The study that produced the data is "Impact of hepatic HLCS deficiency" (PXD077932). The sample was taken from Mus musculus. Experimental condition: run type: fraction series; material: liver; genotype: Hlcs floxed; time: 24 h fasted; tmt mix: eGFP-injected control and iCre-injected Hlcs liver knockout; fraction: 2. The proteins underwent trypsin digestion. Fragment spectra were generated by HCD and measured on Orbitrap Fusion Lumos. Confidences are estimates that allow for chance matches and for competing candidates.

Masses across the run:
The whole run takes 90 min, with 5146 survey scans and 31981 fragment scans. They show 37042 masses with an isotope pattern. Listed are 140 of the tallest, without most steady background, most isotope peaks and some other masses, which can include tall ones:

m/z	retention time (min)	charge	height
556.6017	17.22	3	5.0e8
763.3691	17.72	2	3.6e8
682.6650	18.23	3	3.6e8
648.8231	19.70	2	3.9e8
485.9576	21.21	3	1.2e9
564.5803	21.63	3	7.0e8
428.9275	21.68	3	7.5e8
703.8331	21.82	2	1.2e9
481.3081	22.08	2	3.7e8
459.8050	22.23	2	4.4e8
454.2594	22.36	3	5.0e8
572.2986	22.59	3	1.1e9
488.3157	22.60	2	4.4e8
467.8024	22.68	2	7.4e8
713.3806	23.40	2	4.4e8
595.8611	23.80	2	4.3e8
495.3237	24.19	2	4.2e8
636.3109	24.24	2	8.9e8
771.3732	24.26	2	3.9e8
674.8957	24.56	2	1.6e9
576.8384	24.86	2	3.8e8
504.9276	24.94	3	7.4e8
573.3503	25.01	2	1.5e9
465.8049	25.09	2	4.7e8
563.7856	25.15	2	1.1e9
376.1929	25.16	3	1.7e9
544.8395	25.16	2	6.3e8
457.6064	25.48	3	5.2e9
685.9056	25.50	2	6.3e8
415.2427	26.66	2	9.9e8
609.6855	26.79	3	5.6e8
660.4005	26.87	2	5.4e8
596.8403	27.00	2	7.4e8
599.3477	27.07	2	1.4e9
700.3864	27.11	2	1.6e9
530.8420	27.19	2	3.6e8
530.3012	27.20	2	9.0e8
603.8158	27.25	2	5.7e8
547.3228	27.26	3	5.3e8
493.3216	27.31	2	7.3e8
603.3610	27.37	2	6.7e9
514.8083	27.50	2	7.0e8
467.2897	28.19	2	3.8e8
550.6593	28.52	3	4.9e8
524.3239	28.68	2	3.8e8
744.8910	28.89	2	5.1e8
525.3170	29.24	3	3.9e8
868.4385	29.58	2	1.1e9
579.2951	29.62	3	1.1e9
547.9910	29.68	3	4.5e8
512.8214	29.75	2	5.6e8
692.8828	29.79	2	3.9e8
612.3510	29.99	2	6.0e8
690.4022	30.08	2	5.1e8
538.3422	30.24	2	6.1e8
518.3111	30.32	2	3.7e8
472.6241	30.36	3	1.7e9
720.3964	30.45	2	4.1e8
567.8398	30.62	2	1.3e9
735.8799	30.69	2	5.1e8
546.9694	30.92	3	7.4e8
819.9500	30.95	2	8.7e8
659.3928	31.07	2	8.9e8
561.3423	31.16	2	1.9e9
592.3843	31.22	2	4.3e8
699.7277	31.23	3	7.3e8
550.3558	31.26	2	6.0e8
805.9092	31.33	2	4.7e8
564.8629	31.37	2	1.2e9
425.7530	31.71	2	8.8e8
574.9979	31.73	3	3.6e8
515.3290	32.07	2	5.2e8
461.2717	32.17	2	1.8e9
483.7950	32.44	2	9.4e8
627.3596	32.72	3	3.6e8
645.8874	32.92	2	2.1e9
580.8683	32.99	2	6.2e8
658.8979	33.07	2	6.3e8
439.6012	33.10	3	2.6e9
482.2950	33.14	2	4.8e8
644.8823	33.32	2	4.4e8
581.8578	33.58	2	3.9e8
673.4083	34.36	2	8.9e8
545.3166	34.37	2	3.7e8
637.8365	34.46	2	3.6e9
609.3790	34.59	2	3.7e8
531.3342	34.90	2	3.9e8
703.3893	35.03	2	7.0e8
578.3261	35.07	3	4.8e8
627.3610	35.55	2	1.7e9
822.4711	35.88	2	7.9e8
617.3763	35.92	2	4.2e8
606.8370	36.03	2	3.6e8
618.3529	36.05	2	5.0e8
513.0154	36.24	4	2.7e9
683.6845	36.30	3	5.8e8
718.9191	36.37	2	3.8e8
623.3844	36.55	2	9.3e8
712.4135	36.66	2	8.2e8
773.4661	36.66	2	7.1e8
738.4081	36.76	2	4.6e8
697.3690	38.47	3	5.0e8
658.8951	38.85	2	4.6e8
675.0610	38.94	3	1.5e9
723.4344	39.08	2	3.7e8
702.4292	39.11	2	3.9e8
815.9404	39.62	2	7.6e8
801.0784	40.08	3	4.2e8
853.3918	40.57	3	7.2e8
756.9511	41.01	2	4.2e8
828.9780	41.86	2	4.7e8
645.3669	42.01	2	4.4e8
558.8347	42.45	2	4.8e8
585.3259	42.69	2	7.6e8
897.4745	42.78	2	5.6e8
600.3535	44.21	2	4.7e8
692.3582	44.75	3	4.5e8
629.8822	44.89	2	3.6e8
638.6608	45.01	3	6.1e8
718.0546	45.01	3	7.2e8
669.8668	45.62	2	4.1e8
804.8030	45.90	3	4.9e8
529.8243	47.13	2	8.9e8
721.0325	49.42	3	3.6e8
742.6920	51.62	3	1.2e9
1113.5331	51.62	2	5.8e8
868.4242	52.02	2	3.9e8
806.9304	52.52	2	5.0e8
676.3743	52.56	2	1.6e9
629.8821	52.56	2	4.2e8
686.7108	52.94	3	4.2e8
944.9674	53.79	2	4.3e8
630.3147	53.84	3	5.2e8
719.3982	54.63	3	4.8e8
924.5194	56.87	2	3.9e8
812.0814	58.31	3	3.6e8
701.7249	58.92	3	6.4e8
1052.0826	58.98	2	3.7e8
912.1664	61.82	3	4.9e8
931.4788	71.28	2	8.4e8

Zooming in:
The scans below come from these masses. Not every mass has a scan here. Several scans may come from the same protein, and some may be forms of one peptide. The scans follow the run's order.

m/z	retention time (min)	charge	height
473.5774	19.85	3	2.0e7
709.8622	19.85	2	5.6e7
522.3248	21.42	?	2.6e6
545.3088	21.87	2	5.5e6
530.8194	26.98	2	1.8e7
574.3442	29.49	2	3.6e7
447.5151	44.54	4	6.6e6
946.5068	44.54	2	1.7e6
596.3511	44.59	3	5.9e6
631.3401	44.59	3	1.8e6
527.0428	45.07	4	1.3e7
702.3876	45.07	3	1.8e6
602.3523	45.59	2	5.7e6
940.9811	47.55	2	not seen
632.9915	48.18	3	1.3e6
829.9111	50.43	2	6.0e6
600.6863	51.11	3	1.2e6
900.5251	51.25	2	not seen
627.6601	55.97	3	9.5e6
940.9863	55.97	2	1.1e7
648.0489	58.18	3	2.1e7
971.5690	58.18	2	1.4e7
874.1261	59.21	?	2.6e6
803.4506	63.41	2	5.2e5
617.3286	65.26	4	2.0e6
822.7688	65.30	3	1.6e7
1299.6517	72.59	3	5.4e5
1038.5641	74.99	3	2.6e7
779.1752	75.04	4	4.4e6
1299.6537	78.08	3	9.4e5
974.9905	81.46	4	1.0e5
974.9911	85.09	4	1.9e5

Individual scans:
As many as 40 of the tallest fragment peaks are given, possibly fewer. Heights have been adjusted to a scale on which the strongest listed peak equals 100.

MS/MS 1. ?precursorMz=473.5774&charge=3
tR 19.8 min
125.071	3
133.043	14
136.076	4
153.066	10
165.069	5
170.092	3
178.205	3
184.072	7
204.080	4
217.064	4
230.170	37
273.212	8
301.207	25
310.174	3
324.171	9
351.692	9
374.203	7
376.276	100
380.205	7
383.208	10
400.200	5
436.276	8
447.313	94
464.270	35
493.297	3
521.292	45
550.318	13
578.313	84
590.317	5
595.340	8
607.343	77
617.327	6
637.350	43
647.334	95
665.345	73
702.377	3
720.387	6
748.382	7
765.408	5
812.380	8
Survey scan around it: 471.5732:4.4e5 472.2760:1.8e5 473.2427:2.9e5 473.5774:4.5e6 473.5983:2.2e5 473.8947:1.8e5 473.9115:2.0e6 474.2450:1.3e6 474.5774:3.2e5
Fragment assignments:
imm(C(cam))	133.04
imm(Y)	136.08
intact tag	230.17
a1	273.21
b1	301.21
y1	376.28
a2	436.28
y2	447.31
b2	464.27
a3	493.30
b3	521.29
a4	550.32
b4	578.31
y3-NH3	590.32
y3	607.34
a5	637.35
b5-H2O	647.33
b5	665.35
b6-CH4SO	748.38
b6	812.38
Proposed peptides:
  [TMT6plex]-AYGGSM[Oxidation]C[Carbamidomethyl]AK[TMT6plex] [0.99]
Protein: Large ribosomal subunit protein eL34 (Rpl34, Q9D1R9)

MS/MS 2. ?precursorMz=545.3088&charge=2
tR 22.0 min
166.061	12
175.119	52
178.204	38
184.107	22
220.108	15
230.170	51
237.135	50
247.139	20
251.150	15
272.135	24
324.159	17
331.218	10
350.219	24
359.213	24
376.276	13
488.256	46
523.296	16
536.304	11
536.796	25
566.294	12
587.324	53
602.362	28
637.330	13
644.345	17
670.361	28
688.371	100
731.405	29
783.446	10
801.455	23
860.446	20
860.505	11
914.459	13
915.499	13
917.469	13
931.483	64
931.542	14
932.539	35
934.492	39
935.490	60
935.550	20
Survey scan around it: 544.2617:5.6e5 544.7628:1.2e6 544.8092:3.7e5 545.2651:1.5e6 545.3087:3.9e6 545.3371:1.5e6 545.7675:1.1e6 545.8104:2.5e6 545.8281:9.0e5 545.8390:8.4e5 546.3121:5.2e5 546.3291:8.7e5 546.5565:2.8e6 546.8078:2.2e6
Fragment assignments:
y1	175.12
intact tag	230.17
y2-NH3	272.14
a1	331.22
b1	359.21
b2	488.26
precursor-H2O 2+	536.30
precursor-NH3 2+	536.80
b3	587.32
y5	602.36
b4-H2O	670.36
b4	688.37
y6	731.41
b5-H2O	783.45
b5	801.46
b6	915.50
Proposed peptides:
  [TMT6plex]-EEVTINR [0.99]
Protein: Histidine--tRNA ligase, mitochondrial (Hars2, Q99KK9)

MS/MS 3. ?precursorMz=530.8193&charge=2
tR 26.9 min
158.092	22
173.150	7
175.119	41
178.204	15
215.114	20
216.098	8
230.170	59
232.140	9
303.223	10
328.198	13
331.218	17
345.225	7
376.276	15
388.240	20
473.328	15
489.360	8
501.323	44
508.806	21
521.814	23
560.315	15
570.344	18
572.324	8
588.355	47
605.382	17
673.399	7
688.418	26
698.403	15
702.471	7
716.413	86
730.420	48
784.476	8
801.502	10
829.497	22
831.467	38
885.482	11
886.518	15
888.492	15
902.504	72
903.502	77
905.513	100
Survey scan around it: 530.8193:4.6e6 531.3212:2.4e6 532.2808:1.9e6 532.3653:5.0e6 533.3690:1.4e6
Fragment assignments:
y1-NH3	158.09
y1	175.12
y2-NH3	215.11
internal-SQ	216.10
intact tag	230.17
y2	232.14
a1	303.22
y3-NH3	328.20
b1	331.22
y3	345.23
b2	388.24
a3	473.33
b3	501.32
precursor-H2O 2+	521.81
y5	560.32
b4-H2O	570.34
b4	588.36
y6	673.40
a5	688.42
b5-H2O	698.40
b5	716.41
y7	730.42
a6	801.50
b6	829.50
b7	886.52
Proposed peptides:
  [TMT6plex]-TGLSQLGR [0.99]
Protein: Phosphoenolpyruvate carboxykinase, cytosolic [GTP] (Pck1, Q9Z2V4)

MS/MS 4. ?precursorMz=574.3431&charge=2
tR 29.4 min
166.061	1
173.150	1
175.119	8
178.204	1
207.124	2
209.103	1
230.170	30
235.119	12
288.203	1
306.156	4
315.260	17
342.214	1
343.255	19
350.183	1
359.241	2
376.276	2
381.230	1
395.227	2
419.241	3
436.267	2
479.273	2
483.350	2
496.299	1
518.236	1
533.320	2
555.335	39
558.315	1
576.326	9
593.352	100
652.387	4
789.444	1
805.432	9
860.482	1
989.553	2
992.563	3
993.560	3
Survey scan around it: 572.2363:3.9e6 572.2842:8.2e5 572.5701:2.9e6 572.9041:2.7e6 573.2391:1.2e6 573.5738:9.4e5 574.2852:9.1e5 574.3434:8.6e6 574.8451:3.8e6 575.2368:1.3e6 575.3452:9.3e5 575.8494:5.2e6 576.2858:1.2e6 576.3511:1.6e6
Fragment assignments:
y1	175.12
internal-PH-CO	207.12
internal-HA	209.10
intact tag	230.17
internal-PH	235.12
y2	288.20
internal-PHA	306.16
a1	315.26
y3-NH3	342.21
b1	343.26
y3	359.24
b5 2+	395.23
internal-PHAL	419.24
y4-NH3	479.27
y4	496.30
internal-PDPHA	518.24
b3	555.34
y5-NH3	576.33
y5	593.35
b4	652.39
b5	789.44
y7	805.43
b6	860.48
Proposed peptides:
  [TMT6plex]-IPDPHALR [0.99]
Protein: Oxaloacetate tautomerase FAHD1, mitochondrial (Fahd1, Q8R0F8)

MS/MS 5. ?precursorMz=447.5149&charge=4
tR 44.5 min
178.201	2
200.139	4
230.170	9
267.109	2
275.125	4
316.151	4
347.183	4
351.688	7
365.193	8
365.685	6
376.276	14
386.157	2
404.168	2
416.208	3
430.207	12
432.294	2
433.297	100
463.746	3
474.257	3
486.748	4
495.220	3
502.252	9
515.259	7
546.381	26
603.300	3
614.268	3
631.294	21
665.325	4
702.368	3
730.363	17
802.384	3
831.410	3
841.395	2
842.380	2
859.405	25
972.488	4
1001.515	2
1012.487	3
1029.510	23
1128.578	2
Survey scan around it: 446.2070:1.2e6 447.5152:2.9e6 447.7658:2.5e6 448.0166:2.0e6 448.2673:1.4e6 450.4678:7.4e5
Fragment assignments:
a2	200.14
intact tag	230.17
internal-HE	267.11
internal-HH	275.13
b5 2+	316.15
b3-H2O	347.18
b3	365.19
b6 2+	365.69
y1	376.28
internal-HHE-H2O	386.16
internal-HHE	404.17
b7 2+	430.21
y2	433.30
a4	474.26
b8 2+	486.75
internal-HEVE	495.22
b4	502.25
b9 2+	515.26
y3	546.38
a5	603.30
b5-NH3	614.27
b5	631.29
a6	702.37
b6	730.36
a7	831.41
b7-H2O	841.40
b7-NH3	842.38
b7	859.41
b8	972.49
a9	1001.52
b9-NH3	1012.49
b9	1029.51
b10	1128.58
Proposed peptides:
  NLHHEVELGVLLGK[TMT6plex] [0.99]
Protein: Oxaloacetate tautomerase FAHD1, mitochondrial (Fahd1, Q8R0F8)

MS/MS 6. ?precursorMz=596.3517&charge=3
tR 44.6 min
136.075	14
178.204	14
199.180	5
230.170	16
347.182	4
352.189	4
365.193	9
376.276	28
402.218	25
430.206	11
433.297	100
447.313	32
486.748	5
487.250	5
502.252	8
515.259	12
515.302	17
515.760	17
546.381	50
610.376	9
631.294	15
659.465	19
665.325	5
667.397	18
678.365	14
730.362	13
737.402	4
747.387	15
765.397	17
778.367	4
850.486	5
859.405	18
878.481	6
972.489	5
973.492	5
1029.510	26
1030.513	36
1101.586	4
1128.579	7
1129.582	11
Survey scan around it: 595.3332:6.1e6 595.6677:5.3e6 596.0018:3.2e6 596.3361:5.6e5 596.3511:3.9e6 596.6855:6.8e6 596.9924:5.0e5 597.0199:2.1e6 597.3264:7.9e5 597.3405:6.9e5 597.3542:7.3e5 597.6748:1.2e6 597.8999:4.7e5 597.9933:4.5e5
Same neutral mass as scan 5, in a different charge state and at about the same time. Recurring here: that scan's b8, b8 2+, b9, b9 2+, b10, y1, y2 and y3.
Fragment assignments:
intact tag	230.17
b3-H2O	347.18
b3	365.19
y1	376.28
b7 2+	430.21
y2	433.30
b8 2+	486.75
b8 2+ iso1	487.25
b4	502.25
b9 2+	515.26
y3	546.38
b5	631.29
y4	659.47
b6	730.36
b7	859.41
b8	972.49
b8 iso1	973.49
b9	1029.51
b10	1128.58
Proposed peptides:
  NLHHEVELGVLLGK[TMT6plex] [0.99]
Protein: Oxaloacetate tautomerase FAHD1, mitochondrial (Fahd1, Q8R0F8)

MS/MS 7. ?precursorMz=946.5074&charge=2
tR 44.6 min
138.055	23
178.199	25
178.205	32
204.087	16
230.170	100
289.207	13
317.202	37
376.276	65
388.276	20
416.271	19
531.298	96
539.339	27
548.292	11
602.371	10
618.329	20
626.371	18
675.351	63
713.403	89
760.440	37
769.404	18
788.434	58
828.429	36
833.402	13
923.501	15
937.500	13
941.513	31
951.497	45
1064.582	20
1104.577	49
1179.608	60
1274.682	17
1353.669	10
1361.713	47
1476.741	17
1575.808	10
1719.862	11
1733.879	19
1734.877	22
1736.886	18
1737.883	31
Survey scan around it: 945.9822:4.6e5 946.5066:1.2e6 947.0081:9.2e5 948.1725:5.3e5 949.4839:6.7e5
Fragment assignments:
intact tag	230.17
a1	289.21
b1	317.20
y1	376.28
a2	388.28
b2	416.27
b3	531.30
y2	539.34
b4	618.33
y3	626.37
b5	675.35
y4	713.40
a6	760.44
b6	788.43
y5	828.43
y6-H2O	923.50
precursor-H2O 2+	937.50
y6	941.51
b7	951.50
b8	1064.58
y7	1104.58
b9	1179.61
y9	1274.68
b11	1353.67
y10	1361.71
y11	1476.74
y12	1575.81
Proposed peptides:
  [TMT6plex]-SVDSGIYLDSSYK[TMT6plex] [0.99]
Protein: Caspase-3 (Casp3, P70677)

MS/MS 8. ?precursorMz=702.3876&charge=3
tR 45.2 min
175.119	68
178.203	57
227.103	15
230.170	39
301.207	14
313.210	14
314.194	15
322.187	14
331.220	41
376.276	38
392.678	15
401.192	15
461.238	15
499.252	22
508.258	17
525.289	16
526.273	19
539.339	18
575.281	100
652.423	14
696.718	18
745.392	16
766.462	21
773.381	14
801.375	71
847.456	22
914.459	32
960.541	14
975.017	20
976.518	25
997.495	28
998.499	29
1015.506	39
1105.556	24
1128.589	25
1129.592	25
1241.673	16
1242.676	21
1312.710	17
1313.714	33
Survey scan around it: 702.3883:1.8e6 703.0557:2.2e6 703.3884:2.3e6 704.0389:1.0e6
Fragment assignments:
y1	175.12
internal-PE	227.10
intact tag	230.17
b1	301.21
y2-H2O	313.21
y2-NH3	314.19
internal-IAH	322.19
y2	331.22
b2	461.24
y4-H2O	525.29
y4-NH3	526.27
b3	575.28
precursor-NH3 3+	696.72
a5	773.38
b5	801.38
y7-NH3	847.46
b6	914.46
y8-NH3	960.54
b7-H2O	997.50
b7-H2O iso1	998.50
b7	1015.51
b8	1128.59
b8 iso1	1129.59
b9	1241.67
b9 iso1	1242.68
b10	1312.71
Proposed peptides:
  [TMT6plex]-AC[Carbamidomethyl]NPELTLIAHLPDRR [0.99]
Protein: Phosphoenolpyruvate carboxykinase, cytosolic [GTP] (Pck1, Q9Z2V4)

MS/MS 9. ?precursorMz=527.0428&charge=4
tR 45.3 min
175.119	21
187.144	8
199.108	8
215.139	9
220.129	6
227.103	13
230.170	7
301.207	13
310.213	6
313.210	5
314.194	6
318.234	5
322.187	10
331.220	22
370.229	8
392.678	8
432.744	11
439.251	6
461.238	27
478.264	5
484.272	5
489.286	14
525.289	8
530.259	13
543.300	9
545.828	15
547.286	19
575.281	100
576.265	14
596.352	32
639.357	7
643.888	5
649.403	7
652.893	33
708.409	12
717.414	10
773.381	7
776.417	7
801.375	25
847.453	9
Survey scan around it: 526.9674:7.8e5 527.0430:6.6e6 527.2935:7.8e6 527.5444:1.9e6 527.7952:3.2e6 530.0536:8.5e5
Same neutral mass as scan 8, in a different charge state and at about the same time. Recurring here: scan 8's b1, b2, b3, b5, y1 and y2.
Fragment assignments:
y1	175.12
internal-LT-CO	187.14
internal-PE-CO	199.11
internal-LT	215.14
internal-PE	227.10
intact tag	230.17
b1	301.21
y2-H2O	313.21
y2-NH3	314.19
internal-IAH	322.19
y2	331.22
y7 2+	432.74
b2	461.24
y8 2+	489.29
y4-H2O	525.29
y4	543.30
y9 2+	545.83
a3	547.29
b3	575.28
y10 2+	596.35
y5-NH3	639.36
y11-H2O 2+	643.89
y11 2+	652.89
y12-H2O 2+	708.41
y12 2+	717.41
a5	773.38
y6-NH3	776.42
b5	801.38
y7-NH3	847.45
Proposed peptides:
  [TMT6plex]-AC[Carbamidomethyl]NPELTLIAHLPDRR [0.99]
Protein: Phosphoenolpyruvate carboxykinase, cytosolic [GTP] (Pck1, Q9Z2V4)

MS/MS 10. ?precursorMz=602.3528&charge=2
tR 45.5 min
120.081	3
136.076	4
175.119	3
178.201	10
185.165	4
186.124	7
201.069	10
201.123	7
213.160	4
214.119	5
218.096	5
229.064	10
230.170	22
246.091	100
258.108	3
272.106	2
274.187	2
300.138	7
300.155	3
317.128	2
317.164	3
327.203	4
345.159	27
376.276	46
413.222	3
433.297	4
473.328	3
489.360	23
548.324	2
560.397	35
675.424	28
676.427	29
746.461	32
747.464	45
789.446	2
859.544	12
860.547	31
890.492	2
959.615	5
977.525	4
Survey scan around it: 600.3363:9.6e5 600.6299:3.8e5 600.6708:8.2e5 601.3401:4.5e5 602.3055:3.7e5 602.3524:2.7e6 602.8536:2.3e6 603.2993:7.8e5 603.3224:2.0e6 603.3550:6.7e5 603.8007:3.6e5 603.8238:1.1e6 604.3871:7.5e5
Fragment assignments:
internal-VL-CO	185.17
internal-NV-CO	186.12
internal-VL	213.16
internal-NV	214.12
a2	218.10
b2-NH3	229.06
intact tag	230.17
b2	246.09
internal-ADA	258.11
internal-LAD	300.16
a3	317.16
internal-NVL	327.20
b3	345.16
y1	376.28
y2	489.36
y3	560.40
y4	675.42
y5	746.46
y6	859.54
Proposed peptides:
  MNVLADALK[TMT6plex] [0.99]
Protein: Small ribosomal subunit protein uS8 (Rps15a, P62245)

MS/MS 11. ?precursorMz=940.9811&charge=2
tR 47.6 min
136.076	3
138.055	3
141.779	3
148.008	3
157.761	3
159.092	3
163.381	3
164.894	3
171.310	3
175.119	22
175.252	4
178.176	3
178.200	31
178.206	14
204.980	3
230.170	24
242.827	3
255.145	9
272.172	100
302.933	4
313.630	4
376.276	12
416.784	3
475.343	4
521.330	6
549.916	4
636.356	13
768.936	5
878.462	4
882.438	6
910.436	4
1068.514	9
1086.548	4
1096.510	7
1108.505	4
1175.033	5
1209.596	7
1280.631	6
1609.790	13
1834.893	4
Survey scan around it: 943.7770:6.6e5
Fragment assignments:
imm(Y)	136.08
imm(W)	159.09
y1	175.12
intact tag	230.17
y2-NH3	255.15
y2	272.17
b2	521.33
b3	636.36
a5	882.44
b5	910.44
a6	1068.51
b6	1096.51
b7	1209.60
b8	1280.63
b11	1609.79
Proposed peptides:
  K[TMT6plex]YDNC[Carbamidomethyl]WLALTDPR [0.75]
  [TMT6plex]-KYDNC[Carbamidomethyl]WLALTDPR [0.20]
Protein: Phosphoenolpyruvate carboxykinase, cytosolic [GTP] (Pck1, Q9Z2V4)

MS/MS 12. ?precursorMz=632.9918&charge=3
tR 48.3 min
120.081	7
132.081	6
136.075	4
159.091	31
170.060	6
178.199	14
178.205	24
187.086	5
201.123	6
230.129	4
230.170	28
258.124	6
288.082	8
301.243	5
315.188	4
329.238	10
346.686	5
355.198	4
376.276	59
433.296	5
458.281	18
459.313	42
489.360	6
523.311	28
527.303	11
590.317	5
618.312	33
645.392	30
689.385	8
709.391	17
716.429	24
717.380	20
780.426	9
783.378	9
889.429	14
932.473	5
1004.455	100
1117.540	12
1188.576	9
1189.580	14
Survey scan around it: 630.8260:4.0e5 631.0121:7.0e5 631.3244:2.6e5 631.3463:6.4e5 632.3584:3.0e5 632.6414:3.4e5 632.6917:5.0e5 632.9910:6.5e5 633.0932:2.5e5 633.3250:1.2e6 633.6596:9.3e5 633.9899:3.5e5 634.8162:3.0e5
Fragment assignments:
imm(W)	159.09
internal-AW-CO	230.13
intact tag	230.17
internal-AW	258.12
internal-GDD	288.08
a1	301.24
b1	329.24
y3-NH3 2+	346.69
y3 2+	355.20
y1	376.28
b2	458.28
y2-CH4SO	459.31
y2	523.31
a3	590.32
b3	618.31
y3-CH4SO	645.39
a4	689.39
y3	709.39
y4-CH4SO	716.43
b4	717.38
y4	780.43
b6	889.43
b7	1004.46
b8	1117.54
b9	1188.58
Proposed peptides:
  [TMT6plex]-VEC[Carbamidomethyl]VGDDIAWM[Oxidation]K[TMT6plex] [0.99]
Protein: Phosphoenolpyruvate carboxykinase, cytosolic [GTP] (Pck1, Q9Z2V4)

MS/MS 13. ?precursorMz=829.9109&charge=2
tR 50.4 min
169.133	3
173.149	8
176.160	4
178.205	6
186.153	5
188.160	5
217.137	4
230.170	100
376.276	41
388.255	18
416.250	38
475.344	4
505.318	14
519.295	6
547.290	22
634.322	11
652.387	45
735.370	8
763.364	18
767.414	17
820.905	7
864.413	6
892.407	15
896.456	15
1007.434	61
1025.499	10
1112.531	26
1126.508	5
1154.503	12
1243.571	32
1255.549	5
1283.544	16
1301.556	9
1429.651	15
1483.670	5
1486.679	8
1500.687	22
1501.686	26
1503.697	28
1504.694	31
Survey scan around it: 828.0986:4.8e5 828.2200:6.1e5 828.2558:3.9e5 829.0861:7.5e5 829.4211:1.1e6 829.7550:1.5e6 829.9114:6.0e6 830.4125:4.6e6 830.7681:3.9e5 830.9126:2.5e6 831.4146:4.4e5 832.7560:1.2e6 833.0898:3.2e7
Fragment assignments:
intact tag	230.17
y1	376.28
a1	388.26
b1	416.25
y2	505.32
a2	519.30
b2	547.29
b3	634.32
y3	652.39
a4	735.37
b4	763.36
y4	767.41
precursor-H2O 2+	820.91
a5	864.41
b5	892.41
y5	896.46
b6	1007.43
y6	1025.50
y7	1112.53
a7	1126.51
b7	1154.50
y8	1243.57
a8	1255.55
b8	1283.54
Proposed peptides:
  [TMT6plex]-WMSEEDFEK[TMT6plex] [0.99]
Protein: Phosphoenolpyruvate carboxykinase, cytosolic [GTP] (Pck1, Q9Z2V4)

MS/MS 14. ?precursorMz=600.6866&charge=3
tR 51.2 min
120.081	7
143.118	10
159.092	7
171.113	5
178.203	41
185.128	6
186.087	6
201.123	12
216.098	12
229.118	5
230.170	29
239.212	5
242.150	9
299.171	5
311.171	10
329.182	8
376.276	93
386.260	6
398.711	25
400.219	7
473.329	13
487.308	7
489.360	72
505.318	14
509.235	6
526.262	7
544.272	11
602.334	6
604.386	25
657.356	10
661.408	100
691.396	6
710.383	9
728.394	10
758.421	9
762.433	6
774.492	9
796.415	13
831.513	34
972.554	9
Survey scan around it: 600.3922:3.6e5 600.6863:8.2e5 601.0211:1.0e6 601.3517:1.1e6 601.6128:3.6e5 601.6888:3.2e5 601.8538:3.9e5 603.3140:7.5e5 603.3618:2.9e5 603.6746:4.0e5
Fragment assignments:
internal-GL-CO	143.12
internal-GL	171.11
internal-LA	185.13
internal-QG	186.09
b2	201.12
internal-SQ	216.10
internal-DL	229.12
intact tag	230.17
internal-QL	242.15
internal-LQG	299.17
b3-H2O	311.17
b3	329.18
y1	376.28
internal-SQLA	400.22
y2	489.36
b5-H2O	526.26
b5	544.27
y3	604.39
b6	657.36
y4	661.41
b7-H2O	710.38
b7	728.39
y5	774.49
y6	831.51
Proposed peptides:
  LSQSQLALQGLGDLK[TMT6plex] [0.99]
Protein: Histidine--tRNA ligase, mitochondrial (Hars2, Q99KK9)

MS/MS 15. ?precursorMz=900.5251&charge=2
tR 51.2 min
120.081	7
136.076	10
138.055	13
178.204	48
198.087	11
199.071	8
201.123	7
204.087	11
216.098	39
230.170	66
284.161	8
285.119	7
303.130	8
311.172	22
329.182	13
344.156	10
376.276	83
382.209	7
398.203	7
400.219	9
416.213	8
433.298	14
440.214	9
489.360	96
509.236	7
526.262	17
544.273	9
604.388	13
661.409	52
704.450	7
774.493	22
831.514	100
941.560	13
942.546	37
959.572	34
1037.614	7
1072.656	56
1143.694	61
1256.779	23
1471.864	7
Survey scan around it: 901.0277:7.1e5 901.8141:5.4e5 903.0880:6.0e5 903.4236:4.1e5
Same neutral mass as scan 14, in a different charge state and at about the same time. Recurring here: that scan's b3, b5, y1, y2, y3, y4, y5 and y6.
Fragment assignments:
internal-SQ-H2O	198.09
b2	201.12
internal-SQ	216.10
intact tag	230.17
internal-SQS-H2O	285.12
internal-SQS	303.13
b3-H2O	311.17
b3	329.18
internal-QSQ	344.16
y1	376.28
b4-H2O	398.20
internal-SQLA	400.22
b4	416.21
y2	489.36
b5-H2O	526.26
b5	544.27
y3	604.39
y4	661.41
y5	774.49
y6	831.51
y7-H2O	941.56
y7-NH3	942.55
y7	959.57
y8	1072.66
y9	1143.69
y10	1256.78
y12	1471.86
Proposed peptides:
  LSQSQLALQGLGDLK[TMT6plex] [0.99]
Protein: Histidine--tRNA ligase, mitochondrial (Hars2, Q99KK9)

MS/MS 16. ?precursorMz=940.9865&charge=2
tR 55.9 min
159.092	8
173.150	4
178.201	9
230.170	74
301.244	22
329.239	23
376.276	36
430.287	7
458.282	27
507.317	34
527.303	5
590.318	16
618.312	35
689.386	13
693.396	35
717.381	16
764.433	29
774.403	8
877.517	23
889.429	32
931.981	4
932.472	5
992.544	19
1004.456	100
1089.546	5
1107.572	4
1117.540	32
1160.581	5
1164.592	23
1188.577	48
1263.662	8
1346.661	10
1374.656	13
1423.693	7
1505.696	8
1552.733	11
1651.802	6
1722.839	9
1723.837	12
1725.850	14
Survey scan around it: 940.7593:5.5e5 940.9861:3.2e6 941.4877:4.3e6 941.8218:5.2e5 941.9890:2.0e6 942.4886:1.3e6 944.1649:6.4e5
Against scan 12, this peptide measures about 16.00 Da lighter. The peaks in common include that scan's b2, b3, b4, b6, b7, b8, b9 and y1. Shifted by that mass: that scan's y2 to 507.32, y3 to 693.40, y4 to 764.43.
Fragment assignments:
imm(W)	159.09
intact tag	230.17
a1	301.24
b1	329.24
y1	376.28
a2	430.29
b2	458.28
y2	507.32
a3	590.32
b3	618.31
a4	689.39
y3	693.40
b4	717.38
y4	764.43
b5	774.40
y5	877.52
b6	889.43
precursor-H2O 2+	931.98
precursor-NH3 2+	932.47
y6	992.54
b7	1004.46
a8	1089.55
y7	1107.57
b8	1117.54
a9	1160.58
y8	1164.59
b9	1188.58
y9	1263.66
a10	1346.66
b10	1374.66
y10	1423.69
b11	1505.70
y11	1552.73
Proposed peptides:
  [TMT6plex]-VEC[Carbamidomethyl]VGDDIAWMK[TMT6plex] [0.99]
Protein: Phosphoenolpyruvate carboxykinase, cytosolic [GTP] (Pck1, Q9Z2V4)

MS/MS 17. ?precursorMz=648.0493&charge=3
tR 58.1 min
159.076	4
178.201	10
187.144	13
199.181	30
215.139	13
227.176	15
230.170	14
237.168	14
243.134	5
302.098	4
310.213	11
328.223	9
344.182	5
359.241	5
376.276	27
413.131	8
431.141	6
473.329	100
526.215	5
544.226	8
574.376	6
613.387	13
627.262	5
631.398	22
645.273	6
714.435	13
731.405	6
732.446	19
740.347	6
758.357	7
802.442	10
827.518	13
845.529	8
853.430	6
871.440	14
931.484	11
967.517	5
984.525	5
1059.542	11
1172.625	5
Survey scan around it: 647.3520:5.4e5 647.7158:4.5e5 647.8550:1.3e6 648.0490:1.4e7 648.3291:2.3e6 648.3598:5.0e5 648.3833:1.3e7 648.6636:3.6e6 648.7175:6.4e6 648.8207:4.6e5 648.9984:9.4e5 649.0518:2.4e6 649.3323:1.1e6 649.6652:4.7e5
Fragment assignments:
internal-TG	159.08
internal-IT-CO	187.14
a2	199.18
internal-IT	215.14
b2	227.18
intact tag	230.17
y2 2+	237.17
internal-LE	243.13
internal-EGD	302.10
b3-H2O	310.21
b3	328.22
internal-TLE	344.18
y1	376.28
internal-EEGD	431.14
y2	473.33
y3	574.38
y4-H2O	613.39
y4	631.40
y5-H2O	714.44
y5	732.45
y6-H2O	827.52
y6	845.53
b8-H2O	853.43
b8	871.44
b9	984.53
Proposed peptides:
  IITLEEGDLILTGTPK[TMT6plex] [0.99]
Protein: Oxaloacetate tautomerase FAHD1, mitochondrial (Fahd1, Q8R0F8)

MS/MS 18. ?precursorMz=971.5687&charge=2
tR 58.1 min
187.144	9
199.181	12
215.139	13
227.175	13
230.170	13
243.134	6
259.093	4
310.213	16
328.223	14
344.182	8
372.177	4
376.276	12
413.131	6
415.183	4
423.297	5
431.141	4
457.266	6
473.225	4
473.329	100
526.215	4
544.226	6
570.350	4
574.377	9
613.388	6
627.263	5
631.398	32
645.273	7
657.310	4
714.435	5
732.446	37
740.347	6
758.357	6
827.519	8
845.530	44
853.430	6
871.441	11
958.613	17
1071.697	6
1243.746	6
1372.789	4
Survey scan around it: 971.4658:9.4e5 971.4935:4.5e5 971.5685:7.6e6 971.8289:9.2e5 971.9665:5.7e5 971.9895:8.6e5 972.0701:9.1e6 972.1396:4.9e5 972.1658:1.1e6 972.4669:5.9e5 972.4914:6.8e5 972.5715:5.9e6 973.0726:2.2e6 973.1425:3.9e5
The same neutral mass as scan 17, in a different charge state and at about the same time. Shared peaks include that scan's b3, b8, y1, y2, y3, y4, y5 and y6.
Fragment assignments:
internal-IT-CO	187.14
a2	199.18
internal-IT	215.14
b2	227.18
intact tag	230.17
internal-LE	243.13
internal-EE	259.09
b3-H2O	310.21
b3	328.22
internal-TLE	344.18
internal-LEE	372.18
y1	376.28
internal-EGDL	415.18
b4-H2O	423.30
internal-EEGD	431.14
internal-ITLE	457.27
internal-TLEE	473.23
y2	473.33
b5	570.35
y3	574.38
y4-H2O	613.39
y4	631.40
y5-H2O	714.44
y5	732.45
y6-H2O	827.52
y6	845.53
b8-H2O	853.43
b8	871.44
y7	958.61
y8	1071.70
y10	1243.75
y11	1372.79
Proposed peptides:
  IITLEEGDLILTGTPK[TMT6plex] [0.99]
Protein: Oxaloacetate tautomerase FAHD1, mitochondrial (Fahd1, Q8R0F8)

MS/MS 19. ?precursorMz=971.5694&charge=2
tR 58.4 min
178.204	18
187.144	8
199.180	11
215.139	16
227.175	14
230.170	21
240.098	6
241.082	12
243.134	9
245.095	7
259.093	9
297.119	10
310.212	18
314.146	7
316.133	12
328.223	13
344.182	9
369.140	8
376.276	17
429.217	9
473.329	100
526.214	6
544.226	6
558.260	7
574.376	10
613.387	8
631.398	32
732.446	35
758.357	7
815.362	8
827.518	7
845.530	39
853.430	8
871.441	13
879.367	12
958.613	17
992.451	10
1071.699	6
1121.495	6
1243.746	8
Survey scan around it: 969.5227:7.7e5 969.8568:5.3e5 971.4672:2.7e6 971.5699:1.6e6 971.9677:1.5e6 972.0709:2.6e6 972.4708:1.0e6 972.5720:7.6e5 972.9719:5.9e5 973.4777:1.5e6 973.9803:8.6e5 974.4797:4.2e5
The same precursor as scan 18 and at about the same time. Recurring here: scan 18's y2, y3, y4, y5, y6, y7, y8 and y10.
Fragment assignments:
internal-IT-CO	187.14
a2	199.18
internal-IT	215.14
b2	227.18
intact tag	230.17
internal-EE-H2O	241.08
internal-LE	243.13
internal-EE	259.09
b3-H2O	310.21
b3	328.22
internal-TLE	344.18
y1	376.28
y2	473.33
y3	574.38
y4-H2O	613.39
y4	631.40
y5	732.45
y6-H2O	827.52
y6	845.53
b8-H2O	853.43
b8	871.44
y7	958.61
y8	1071.70
y10	1243.75
Proposed peptides:
  IITLEEGDLILTGTPK[TMT6plex] [0.99]
Protein: Oxaloacetate tautomerase FAHD1, mitochondrial (Fahd1, Q8R0F8)

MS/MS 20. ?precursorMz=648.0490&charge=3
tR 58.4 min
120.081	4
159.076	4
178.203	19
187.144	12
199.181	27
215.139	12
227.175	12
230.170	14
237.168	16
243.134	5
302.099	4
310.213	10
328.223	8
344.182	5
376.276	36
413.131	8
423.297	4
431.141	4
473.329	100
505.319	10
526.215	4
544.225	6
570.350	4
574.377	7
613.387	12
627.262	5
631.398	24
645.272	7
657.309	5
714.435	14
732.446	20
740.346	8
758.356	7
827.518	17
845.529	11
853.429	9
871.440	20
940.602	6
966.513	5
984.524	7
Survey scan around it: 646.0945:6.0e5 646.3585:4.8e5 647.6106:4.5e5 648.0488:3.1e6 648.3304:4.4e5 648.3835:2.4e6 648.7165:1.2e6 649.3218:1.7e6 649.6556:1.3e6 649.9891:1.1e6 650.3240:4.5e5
The same precursor as scan 17 and at about the same time. Shared peaks include scan 17's b9, y1, y2, y2 2+, y3, y4, y5 and y6.
Fragment assignments:
internal-TG	159.08
internal-IT-CO	187.14
a2	199.18
internal-IT	215.14
b2	227.18
intact tag	230.17
y2 2+	237.17
internal-LE	243.13
internal-EGD	302.10
b3-H2O	310.21
b3	328.22
internal-TLE	344.18
y1	376.28
b4-H2O	423.30
internal-EEGD	431.14
y2	473.33
b5	570.35
y3	574.38
y4-H2O	613.39
y4	631.40
y5-H2O	714.44
y5	732.45
y6-H2O	827.52
y6	845.53
b8-H2O	853.43
b8	871.44
y7-H2O	940.60
b9-H2O	966.51
b9	984.52
Proposed peptides:
  IITLEEGDLILTGTPK[TMT6plex] [0.99]
Protein: Oxaloacetate tautomerase FAHD1, mitochondrial (Fahd1, Q8R0F8)

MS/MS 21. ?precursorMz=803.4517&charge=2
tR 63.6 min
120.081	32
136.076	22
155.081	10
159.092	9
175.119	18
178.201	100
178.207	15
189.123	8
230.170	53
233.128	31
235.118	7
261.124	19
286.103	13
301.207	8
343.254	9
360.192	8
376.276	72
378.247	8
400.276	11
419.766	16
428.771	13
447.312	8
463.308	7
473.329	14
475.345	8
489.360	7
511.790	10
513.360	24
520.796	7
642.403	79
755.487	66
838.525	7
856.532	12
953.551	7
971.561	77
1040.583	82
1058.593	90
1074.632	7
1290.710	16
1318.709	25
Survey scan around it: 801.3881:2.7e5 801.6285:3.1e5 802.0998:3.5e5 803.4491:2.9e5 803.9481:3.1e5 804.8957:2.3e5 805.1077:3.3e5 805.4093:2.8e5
Fragment assignments:
imm(Y)	136.08
y2	189.12
intact tag	230.17
internal-PY-CO	233.13
internal-PY	261.12
b1	343.25
internal-PYV	360.19
b2	400.28
b3	513.36
b4	642.40
b5	755.49
b6-H2O	838.53
b6	856.53
b7-H2O	953.55
b7	971.56
b8-H2O	1040.58
b8	1058.59
a10	1290.71
b10	1318.71
Proposed peptides:
  [TMT6plex]-IGIELTDSPYVVA [0.99]
Protein: Phosphoenolpyruvate carboxykinase, cytosolic [GTP] (Pck1, Q9Z2V4)

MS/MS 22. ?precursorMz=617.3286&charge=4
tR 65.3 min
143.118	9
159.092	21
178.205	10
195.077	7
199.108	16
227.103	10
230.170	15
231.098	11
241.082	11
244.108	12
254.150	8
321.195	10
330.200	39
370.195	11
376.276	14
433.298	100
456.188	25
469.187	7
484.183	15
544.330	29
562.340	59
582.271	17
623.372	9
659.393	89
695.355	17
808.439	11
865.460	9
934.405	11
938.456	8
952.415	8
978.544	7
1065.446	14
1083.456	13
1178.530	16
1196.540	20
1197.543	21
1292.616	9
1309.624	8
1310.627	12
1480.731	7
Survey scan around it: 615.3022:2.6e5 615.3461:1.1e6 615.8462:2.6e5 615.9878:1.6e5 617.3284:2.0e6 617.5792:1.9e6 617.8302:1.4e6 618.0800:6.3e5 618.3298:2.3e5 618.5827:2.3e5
Fragment assignments:
imm(W)	159.09
internal-PE-CO	199.11
internal-PE	227.10
intact tag	230.17
a2	231.10
b2-H2O	241.08
internal-GW	244.11
y4-H2O 2+	321.20
y4 2+	330.20
y1	376.28
y2	433.30
internal-AEHM	469.19
b4-H2O	484.18
y3-H2O	544.33
y3	562.34
y4	659.39
b8-H2O	934.41
b8	952.42
b9-H2O	1065.45
b9	1083.46
b10-H2O	1178.53
b10	1196.54
b10 iso1	1197.54
b11	1309.62
b11 iso1	1310.63
Proposed peptides:
  EEGWLAEHMLILGITNPEGK[TMT6plex] [0.90]
Protein: Phosphoenolpyruvate carboxykinase, cytosolic [GTP] (Pck1, Q9Z2V4)

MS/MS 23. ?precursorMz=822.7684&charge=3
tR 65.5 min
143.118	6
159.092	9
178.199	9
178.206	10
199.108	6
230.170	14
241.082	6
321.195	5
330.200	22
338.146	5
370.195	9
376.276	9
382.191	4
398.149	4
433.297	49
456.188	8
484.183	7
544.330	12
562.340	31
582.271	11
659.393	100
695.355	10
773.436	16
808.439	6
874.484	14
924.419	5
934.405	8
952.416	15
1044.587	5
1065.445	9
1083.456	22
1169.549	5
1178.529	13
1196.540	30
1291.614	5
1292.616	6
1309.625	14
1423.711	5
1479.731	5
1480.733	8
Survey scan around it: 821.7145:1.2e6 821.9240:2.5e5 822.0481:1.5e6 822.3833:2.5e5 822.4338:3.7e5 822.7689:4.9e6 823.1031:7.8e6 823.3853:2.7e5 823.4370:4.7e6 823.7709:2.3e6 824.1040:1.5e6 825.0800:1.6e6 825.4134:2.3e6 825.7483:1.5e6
The same neutral mass as scan 22, at another charge and at about the same time. Shared peaks include that scan's b9, b10, b11, y1, y2, y3, y4 and y4 2+.
Fragment assignments:
imm(W)	159.09
intact tag	230.17
b2-H2O	241.08
y4-H2O 2+	321.20
y4 2+	330.20
internal-AEH	338.15
y1	376.28
internal-HML	382.19
internal-EHM	398.15
y2	433.30
b4-H2O	484.18
y3-H2O	544.33
y3	562.34
y4	659.39
y5	773.44
y6	874.48
a8	924.42
b8-H2O	934.41
b8	952.42
y8	1044.59
b9-H2O	1065.45
b9	1083.46
b10-H2O	1178.53
b10	1196.54
b11-H2O	1291.61
b11-H2O iso1	1292.62
b11	1309.63
b13	1479.73
b13 iso1	1480.73
Proposed peptides:
  EEGWLAEHMLILGITNPEGK[TMT6plex] [0.99]
Protein: Phosphoenolpyruvate carboxykinase, cytosolic [GTP] (Pck1, Q9Z2V4)

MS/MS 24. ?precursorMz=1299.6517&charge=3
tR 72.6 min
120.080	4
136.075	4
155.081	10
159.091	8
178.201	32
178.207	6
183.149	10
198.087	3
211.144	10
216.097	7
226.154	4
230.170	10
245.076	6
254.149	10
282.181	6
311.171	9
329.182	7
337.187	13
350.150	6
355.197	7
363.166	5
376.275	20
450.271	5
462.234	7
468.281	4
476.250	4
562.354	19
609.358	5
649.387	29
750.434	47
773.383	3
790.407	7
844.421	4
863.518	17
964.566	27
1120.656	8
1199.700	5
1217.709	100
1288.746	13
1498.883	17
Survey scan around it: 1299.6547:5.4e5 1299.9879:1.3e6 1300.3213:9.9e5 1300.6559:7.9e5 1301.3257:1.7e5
Fragment assignments:
imm(F)	120.08
imm(Y)	136.08
internal-PG	155.08
imm(W)	159.09
internal-PL-CO	183.15
b2-H2O	198.09
internal-PL	211.14
b2	216.10
intact tag	230.17
internal-DE	245.08
internal-PGV	254.15
internal-PLA	282.18
b3-H2O	311.17
b3	329.18
internal-YW	350.15
internal-PGVT	355.20
internal-FTN	363.17
y1	376.28
internal-FTNV	462.23
internal-PGVTI	468.28
b4	476.25
y2	562.35
y9 2+	609.36
y3	649.39
y4	750.43
b7-NH3	773.38
b7	790.41
b8-NH3	844.42
y5	863.52
y6	964.57
y8	1120.66
y9-H2O	1199.70
y9	1217.71
y10	1288.75
y12	1498.88
Proposed peptides:
  NTIFTNVAETSDGGVYWEGIDEPLAPGVTITSWK[TMT6plex] [0.90]
Protein: Phosphoenolpyruvate carboxykinase, cytosolic [GTP] (Pck1, Q9Z2V4)

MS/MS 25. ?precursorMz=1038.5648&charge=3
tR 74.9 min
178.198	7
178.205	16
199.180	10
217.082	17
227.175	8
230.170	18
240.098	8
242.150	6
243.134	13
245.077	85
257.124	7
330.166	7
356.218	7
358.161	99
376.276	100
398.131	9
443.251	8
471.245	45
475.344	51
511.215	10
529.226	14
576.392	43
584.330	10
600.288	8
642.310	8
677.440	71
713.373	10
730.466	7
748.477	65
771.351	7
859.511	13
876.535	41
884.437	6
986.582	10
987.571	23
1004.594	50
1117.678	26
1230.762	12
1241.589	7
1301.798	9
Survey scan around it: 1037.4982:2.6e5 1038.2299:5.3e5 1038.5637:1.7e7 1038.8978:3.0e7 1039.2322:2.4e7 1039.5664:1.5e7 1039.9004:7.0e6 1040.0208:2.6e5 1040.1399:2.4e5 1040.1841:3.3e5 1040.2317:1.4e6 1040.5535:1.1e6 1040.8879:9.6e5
Fragment assignments:
internal-LI-CO	199.18
a2	217.08
internal-LI	227.18
intact tag	230.17
internal-IQ	242.15
internal-EL	243.13
b2	245.08
internal-QQ	257.12
a3	330.17
internal-ELI	356.22
b3	358.16
y1	376.28
a4	443.25
b4	471.25
y2	475.34
y3	576.39
b5	584.33
y4	677.44
b6	713.37
y5-H2O	730.47
y5	748.48
y6-NH3	859.51
y6	876.54
b8	884.44
y7-H2O	986.58
y7-NH3	987.57
y7	1004.59
y8	1117.68
y9	1230.76
b11	1241.59
y10	1301.80
Proposed peptides:
  DELILEGNDIELVSNSAALIQQATTVK[TMT6plex] [0.99]
Protein: Large ribosomal subunit protein uL6 (Rpl9, P51410)

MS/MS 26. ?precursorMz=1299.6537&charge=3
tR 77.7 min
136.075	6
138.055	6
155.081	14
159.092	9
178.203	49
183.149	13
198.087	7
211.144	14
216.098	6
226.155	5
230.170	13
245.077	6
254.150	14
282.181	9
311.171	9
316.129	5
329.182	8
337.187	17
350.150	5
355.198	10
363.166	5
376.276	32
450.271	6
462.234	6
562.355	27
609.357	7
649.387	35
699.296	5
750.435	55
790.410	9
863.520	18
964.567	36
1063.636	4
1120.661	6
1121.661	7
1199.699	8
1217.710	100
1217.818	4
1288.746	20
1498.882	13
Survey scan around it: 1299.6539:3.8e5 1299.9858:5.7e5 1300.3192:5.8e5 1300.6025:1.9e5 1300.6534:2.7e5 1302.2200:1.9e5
The same precursor as scan 24, but 5 min later. Shared peaks include scan 24's y4, y5, y6, y8, y9, y9 2+, y10 and y12.
Fragment assignments:
imm(Y)	136.08
internal-PG	155.08
imm(W)	159.09
internal-PL-CO	183.15
b2-H2O	198.09
internal-PL	211.14
b2	216.10
intact tag	230.17
internal-DE	245.08
internal-PGV	254.15
internal-PLA	282.18
b3-H2O	311.17
internal-WE	316.13
b3	329.18
internal-YW	350.15
internal-PGVT	355.20
internal-FTN	363.17
y1	376.28
internal-FTNV	462.23
y2	562.36
y9 2+	609.36
y3	649.39
y4	750.44
b7	790.41
y5	863.52
y6	964.57
y7	1063.64
y8	1120.66
y8 iso1	1121.66
y9-H2O	1199.70
y9	1217.71
y10	1288.75
y12	1498.88
Proposed peptides:
  NTIFTNVAETSDGGVYWEGIDEPLAPGVTITSWK[TMT6plex] [0.90]
Protein: Phosphoenolpyruvate carboxykinase, cytosolic [GTP] (Pck1, Q9Z2V4)

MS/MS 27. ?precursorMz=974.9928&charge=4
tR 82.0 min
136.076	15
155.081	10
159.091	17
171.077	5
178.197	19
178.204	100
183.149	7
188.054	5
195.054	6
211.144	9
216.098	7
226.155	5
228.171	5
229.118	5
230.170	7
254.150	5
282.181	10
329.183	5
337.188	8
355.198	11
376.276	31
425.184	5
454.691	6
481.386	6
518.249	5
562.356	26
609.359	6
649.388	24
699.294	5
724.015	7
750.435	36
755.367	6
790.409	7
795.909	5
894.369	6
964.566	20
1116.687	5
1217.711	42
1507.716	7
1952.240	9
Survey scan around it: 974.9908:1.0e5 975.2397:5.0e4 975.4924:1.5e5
Same neutral mass as scan 26, in a different charge state, but 4 min later. Recurring here: scan 26's b7, y1, y2, y3, y4, y6, y9 and y9 2+.
Fragment assignments:
imm(Y)	136.08
internal-PG	155.08
imm(W)	159.09
internal-PL-CO	183.15
internal-PL	211.14
b2	216.10
internal-ID	229.12
intact tag	230.17
internal-PGV	254.15
internal-PLA	282.18
b3	329.18
internal-PGVT	355.20
y1	376.28
y2	562.36
y9 2+	609.36
y3	649.39
y4	750.44
b7	790.41
y6	964.57
y9	1217.71
Proposed peptides:
  NTIFTNVAETSDGGVYWEGIDEPLAPGVTITSWK[TMT6plex] [0.90]
Protein: Phosphoenolpyruvate carboxykinase, cytosolic [GTP] (Pck1, Q9Z2V4)

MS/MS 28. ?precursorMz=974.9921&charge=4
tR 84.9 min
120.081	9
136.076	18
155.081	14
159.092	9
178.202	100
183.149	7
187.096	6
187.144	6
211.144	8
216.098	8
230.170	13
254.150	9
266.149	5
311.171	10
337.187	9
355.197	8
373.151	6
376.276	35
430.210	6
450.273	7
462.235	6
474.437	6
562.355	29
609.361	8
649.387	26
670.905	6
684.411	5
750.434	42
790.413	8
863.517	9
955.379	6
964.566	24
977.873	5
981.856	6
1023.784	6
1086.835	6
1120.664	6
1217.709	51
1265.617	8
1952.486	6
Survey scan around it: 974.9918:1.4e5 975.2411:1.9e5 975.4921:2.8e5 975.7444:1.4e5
The same neutral mass as scan 26, in a different charge state, but 7 min later. Shared peaks include scan 26's y2, y3, y4, y5, y6, y8, y9 and y9 2+.
Fragment assignments:
imm(F)	120.08
imm(Y)	136.08
internal-PG	155.08
imm(W)	159.09
internal-PL-CO	183.15
internal-PL	211.14
b2	216.10
intact tag	230.17
internal-PGV	254.15
b3-H2O	311.17
internal-PGVT	355.20
internal-WEG	373.15
y1	376.28
internal-FTNV	462.24
y2	562.36
y9 2+	609.36
y3	649.39
y4	750.43
b7	790.41
y5	863.52
y6	964.57
y8	1120.66
y9	1217.71
Proposed peptides:
  NTIFTNVAETSDGGVYWEGIDEPLAPGVTITSWK[TMT6plex] [0.90]
Protein: Phosphoenolpyruvate carboxykinase, cytosolic [GTP] (Pck1, Q9Z2V4)

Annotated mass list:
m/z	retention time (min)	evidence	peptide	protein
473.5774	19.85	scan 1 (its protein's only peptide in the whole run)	[TMT6plex]-AYGGSM[Oxidation]C[Carbamidomethyl]AK[TMT6plex]	Rpl34 (rests on one peptide)
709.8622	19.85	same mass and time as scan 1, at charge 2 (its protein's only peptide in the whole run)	[TMT6plex]-AYGGSM[Oxidation]C[Carbamidomethyl]AK[TMT6plex]	Rpl34 (rests on one peptide)
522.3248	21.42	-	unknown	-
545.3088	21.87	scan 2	[TMT6plex]-EEVTINR	Hars2
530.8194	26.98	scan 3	[TMT6plex]-TGLSQLGR	Pck1
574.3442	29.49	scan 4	[TMT6plex]-IPDPHALR	Fahd1
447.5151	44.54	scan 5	NLHHEVELGVLLGK[TMT6plex]	Fahd1
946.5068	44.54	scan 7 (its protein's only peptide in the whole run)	[TMT6plex]-SVDSGIYLDSSYK[TMT6plex]	Casp3 (rests on one peptide)
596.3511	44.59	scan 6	NLHHEVELGVLLGK[TMT6plex]	Fahd1
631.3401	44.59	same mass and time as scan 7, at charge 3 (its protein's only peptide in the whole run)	[TMT6plex]-SVDSGIYLDSSYK[TMT6plex]	Casp3 (rests on one peptide)
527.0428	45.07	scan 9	[TMT6plex]-AC[Carbamidomethyl]NPELTLIAHLPDRR	Pck1
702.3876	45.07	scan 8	[TMT6plex]-AC[Carbamidomethyl]NPELTLIAHLPDRR	Pck1
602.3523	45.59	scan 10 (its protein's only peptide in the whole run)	MNVLADALK[TMT6plex]	Rps15a (rests on one peptide)
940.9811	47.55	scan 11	K[TMT6plex]YDNC[Carbamidomethyl]WLALTDPR (site uncertain)	Pck1
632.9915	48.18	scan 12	[TMT6plex]-VEC[Carbamidomethyl]VGDDIAWM[Oxidation]K[TMT6plex]	Pck1
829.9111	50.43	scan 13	[TMT6plex]-WMSEEDFEK[TMT6plex]	Pck1
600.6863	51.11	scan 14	LSQSQLALQGLGDLK[TMT6plex]	Hars2
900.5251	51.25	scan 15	LSQSQLALQGLGDLK[TMT6plex]	Hars2
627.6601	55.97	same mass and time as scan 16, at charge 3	[TMT6plex]-VEC[Carbamidomethyl]VGDDIAWMK[TMT6plex]	Pck1
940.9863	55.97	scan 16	[TMT6plex]-VEC[Carbamidomethyl]VGDDIAWMK[TMT6plex]	Pck1
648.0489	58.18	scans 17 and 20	IITLEEGDLILTGTPK[TMT6plex]	Fahd1
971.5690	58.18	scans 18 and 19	IITLEEGDLILTGTPK[TMT6plex]	Fahd1
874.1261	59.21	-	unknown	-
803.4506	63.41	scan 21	[TMT6plex]-IGIELTDSPYVVA	Pck1
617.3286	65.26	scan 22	EEGWLAEHMLILGITNPEGK[TMT6plex]	Pck1
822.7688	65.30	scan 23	EEGWLAEHMLILGITNPEGK[TMT6plex]	Pck1
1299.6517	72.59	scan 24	NTIFTNVAETSDGGVYWEGIDEPLAPGVTITSWK[TMT6plex]	Pck1
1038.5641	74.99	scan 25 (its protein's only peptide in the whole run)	DELILEGNDIELVSNSAALIQQATTVK[TMT6plex]	Rpl9 (rests on one peptide)
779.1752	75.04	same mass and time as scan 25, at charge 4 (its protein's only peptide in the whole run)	DELILEGNDIELVSNSAALIQQATTVK[TMT6plex]	Rpl9 (rests on one peptide)
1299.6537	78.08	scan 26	NTIFTNVAETSDGGVYWEGIDEPLAPGVTITSWK[TMT6plex]	Pck1
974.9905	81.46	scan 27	NTIFTNVAETSDGGVYWEGIDEPLAPGVTITSWK[TMT6plex]	Pck1
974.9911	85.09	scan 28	NTIFTNVAETSDGGVYWEGIDEPLAPGVTITSWK[TMT6plex]	Pck1

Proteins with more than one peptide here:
- Scans 2, 14 and 15: 2 peptides of Histidine--tRNA ligase, mitochondrial (Hars2, Q99KK9). These scans cover residues 289-303 and 485-491 of its 505 residues.
- Scans 3, 8, 9, 11, 12, 13, 16, 21, 22, 23, 24, 26, 27 and 28: 8 peptides of Phosphoenolpyruvate carboxykinase, cytosolic [GTP] (Pck1, Q9Z2V4). These scans cover residues 71-83, 108-124, 156-168, 211-226, 257-276, 305-316 and 354-387 of its 622 residues.
- Scans 4, 5, 6, 17, 18, 19 and 20: 3 peptides of Oxaloacetate tautomerase FAHD1, mitochondrial (Fahd1, Q8R0F8). These scans cover residues 64-77, 137-144 and 176-191 of its 221 residues.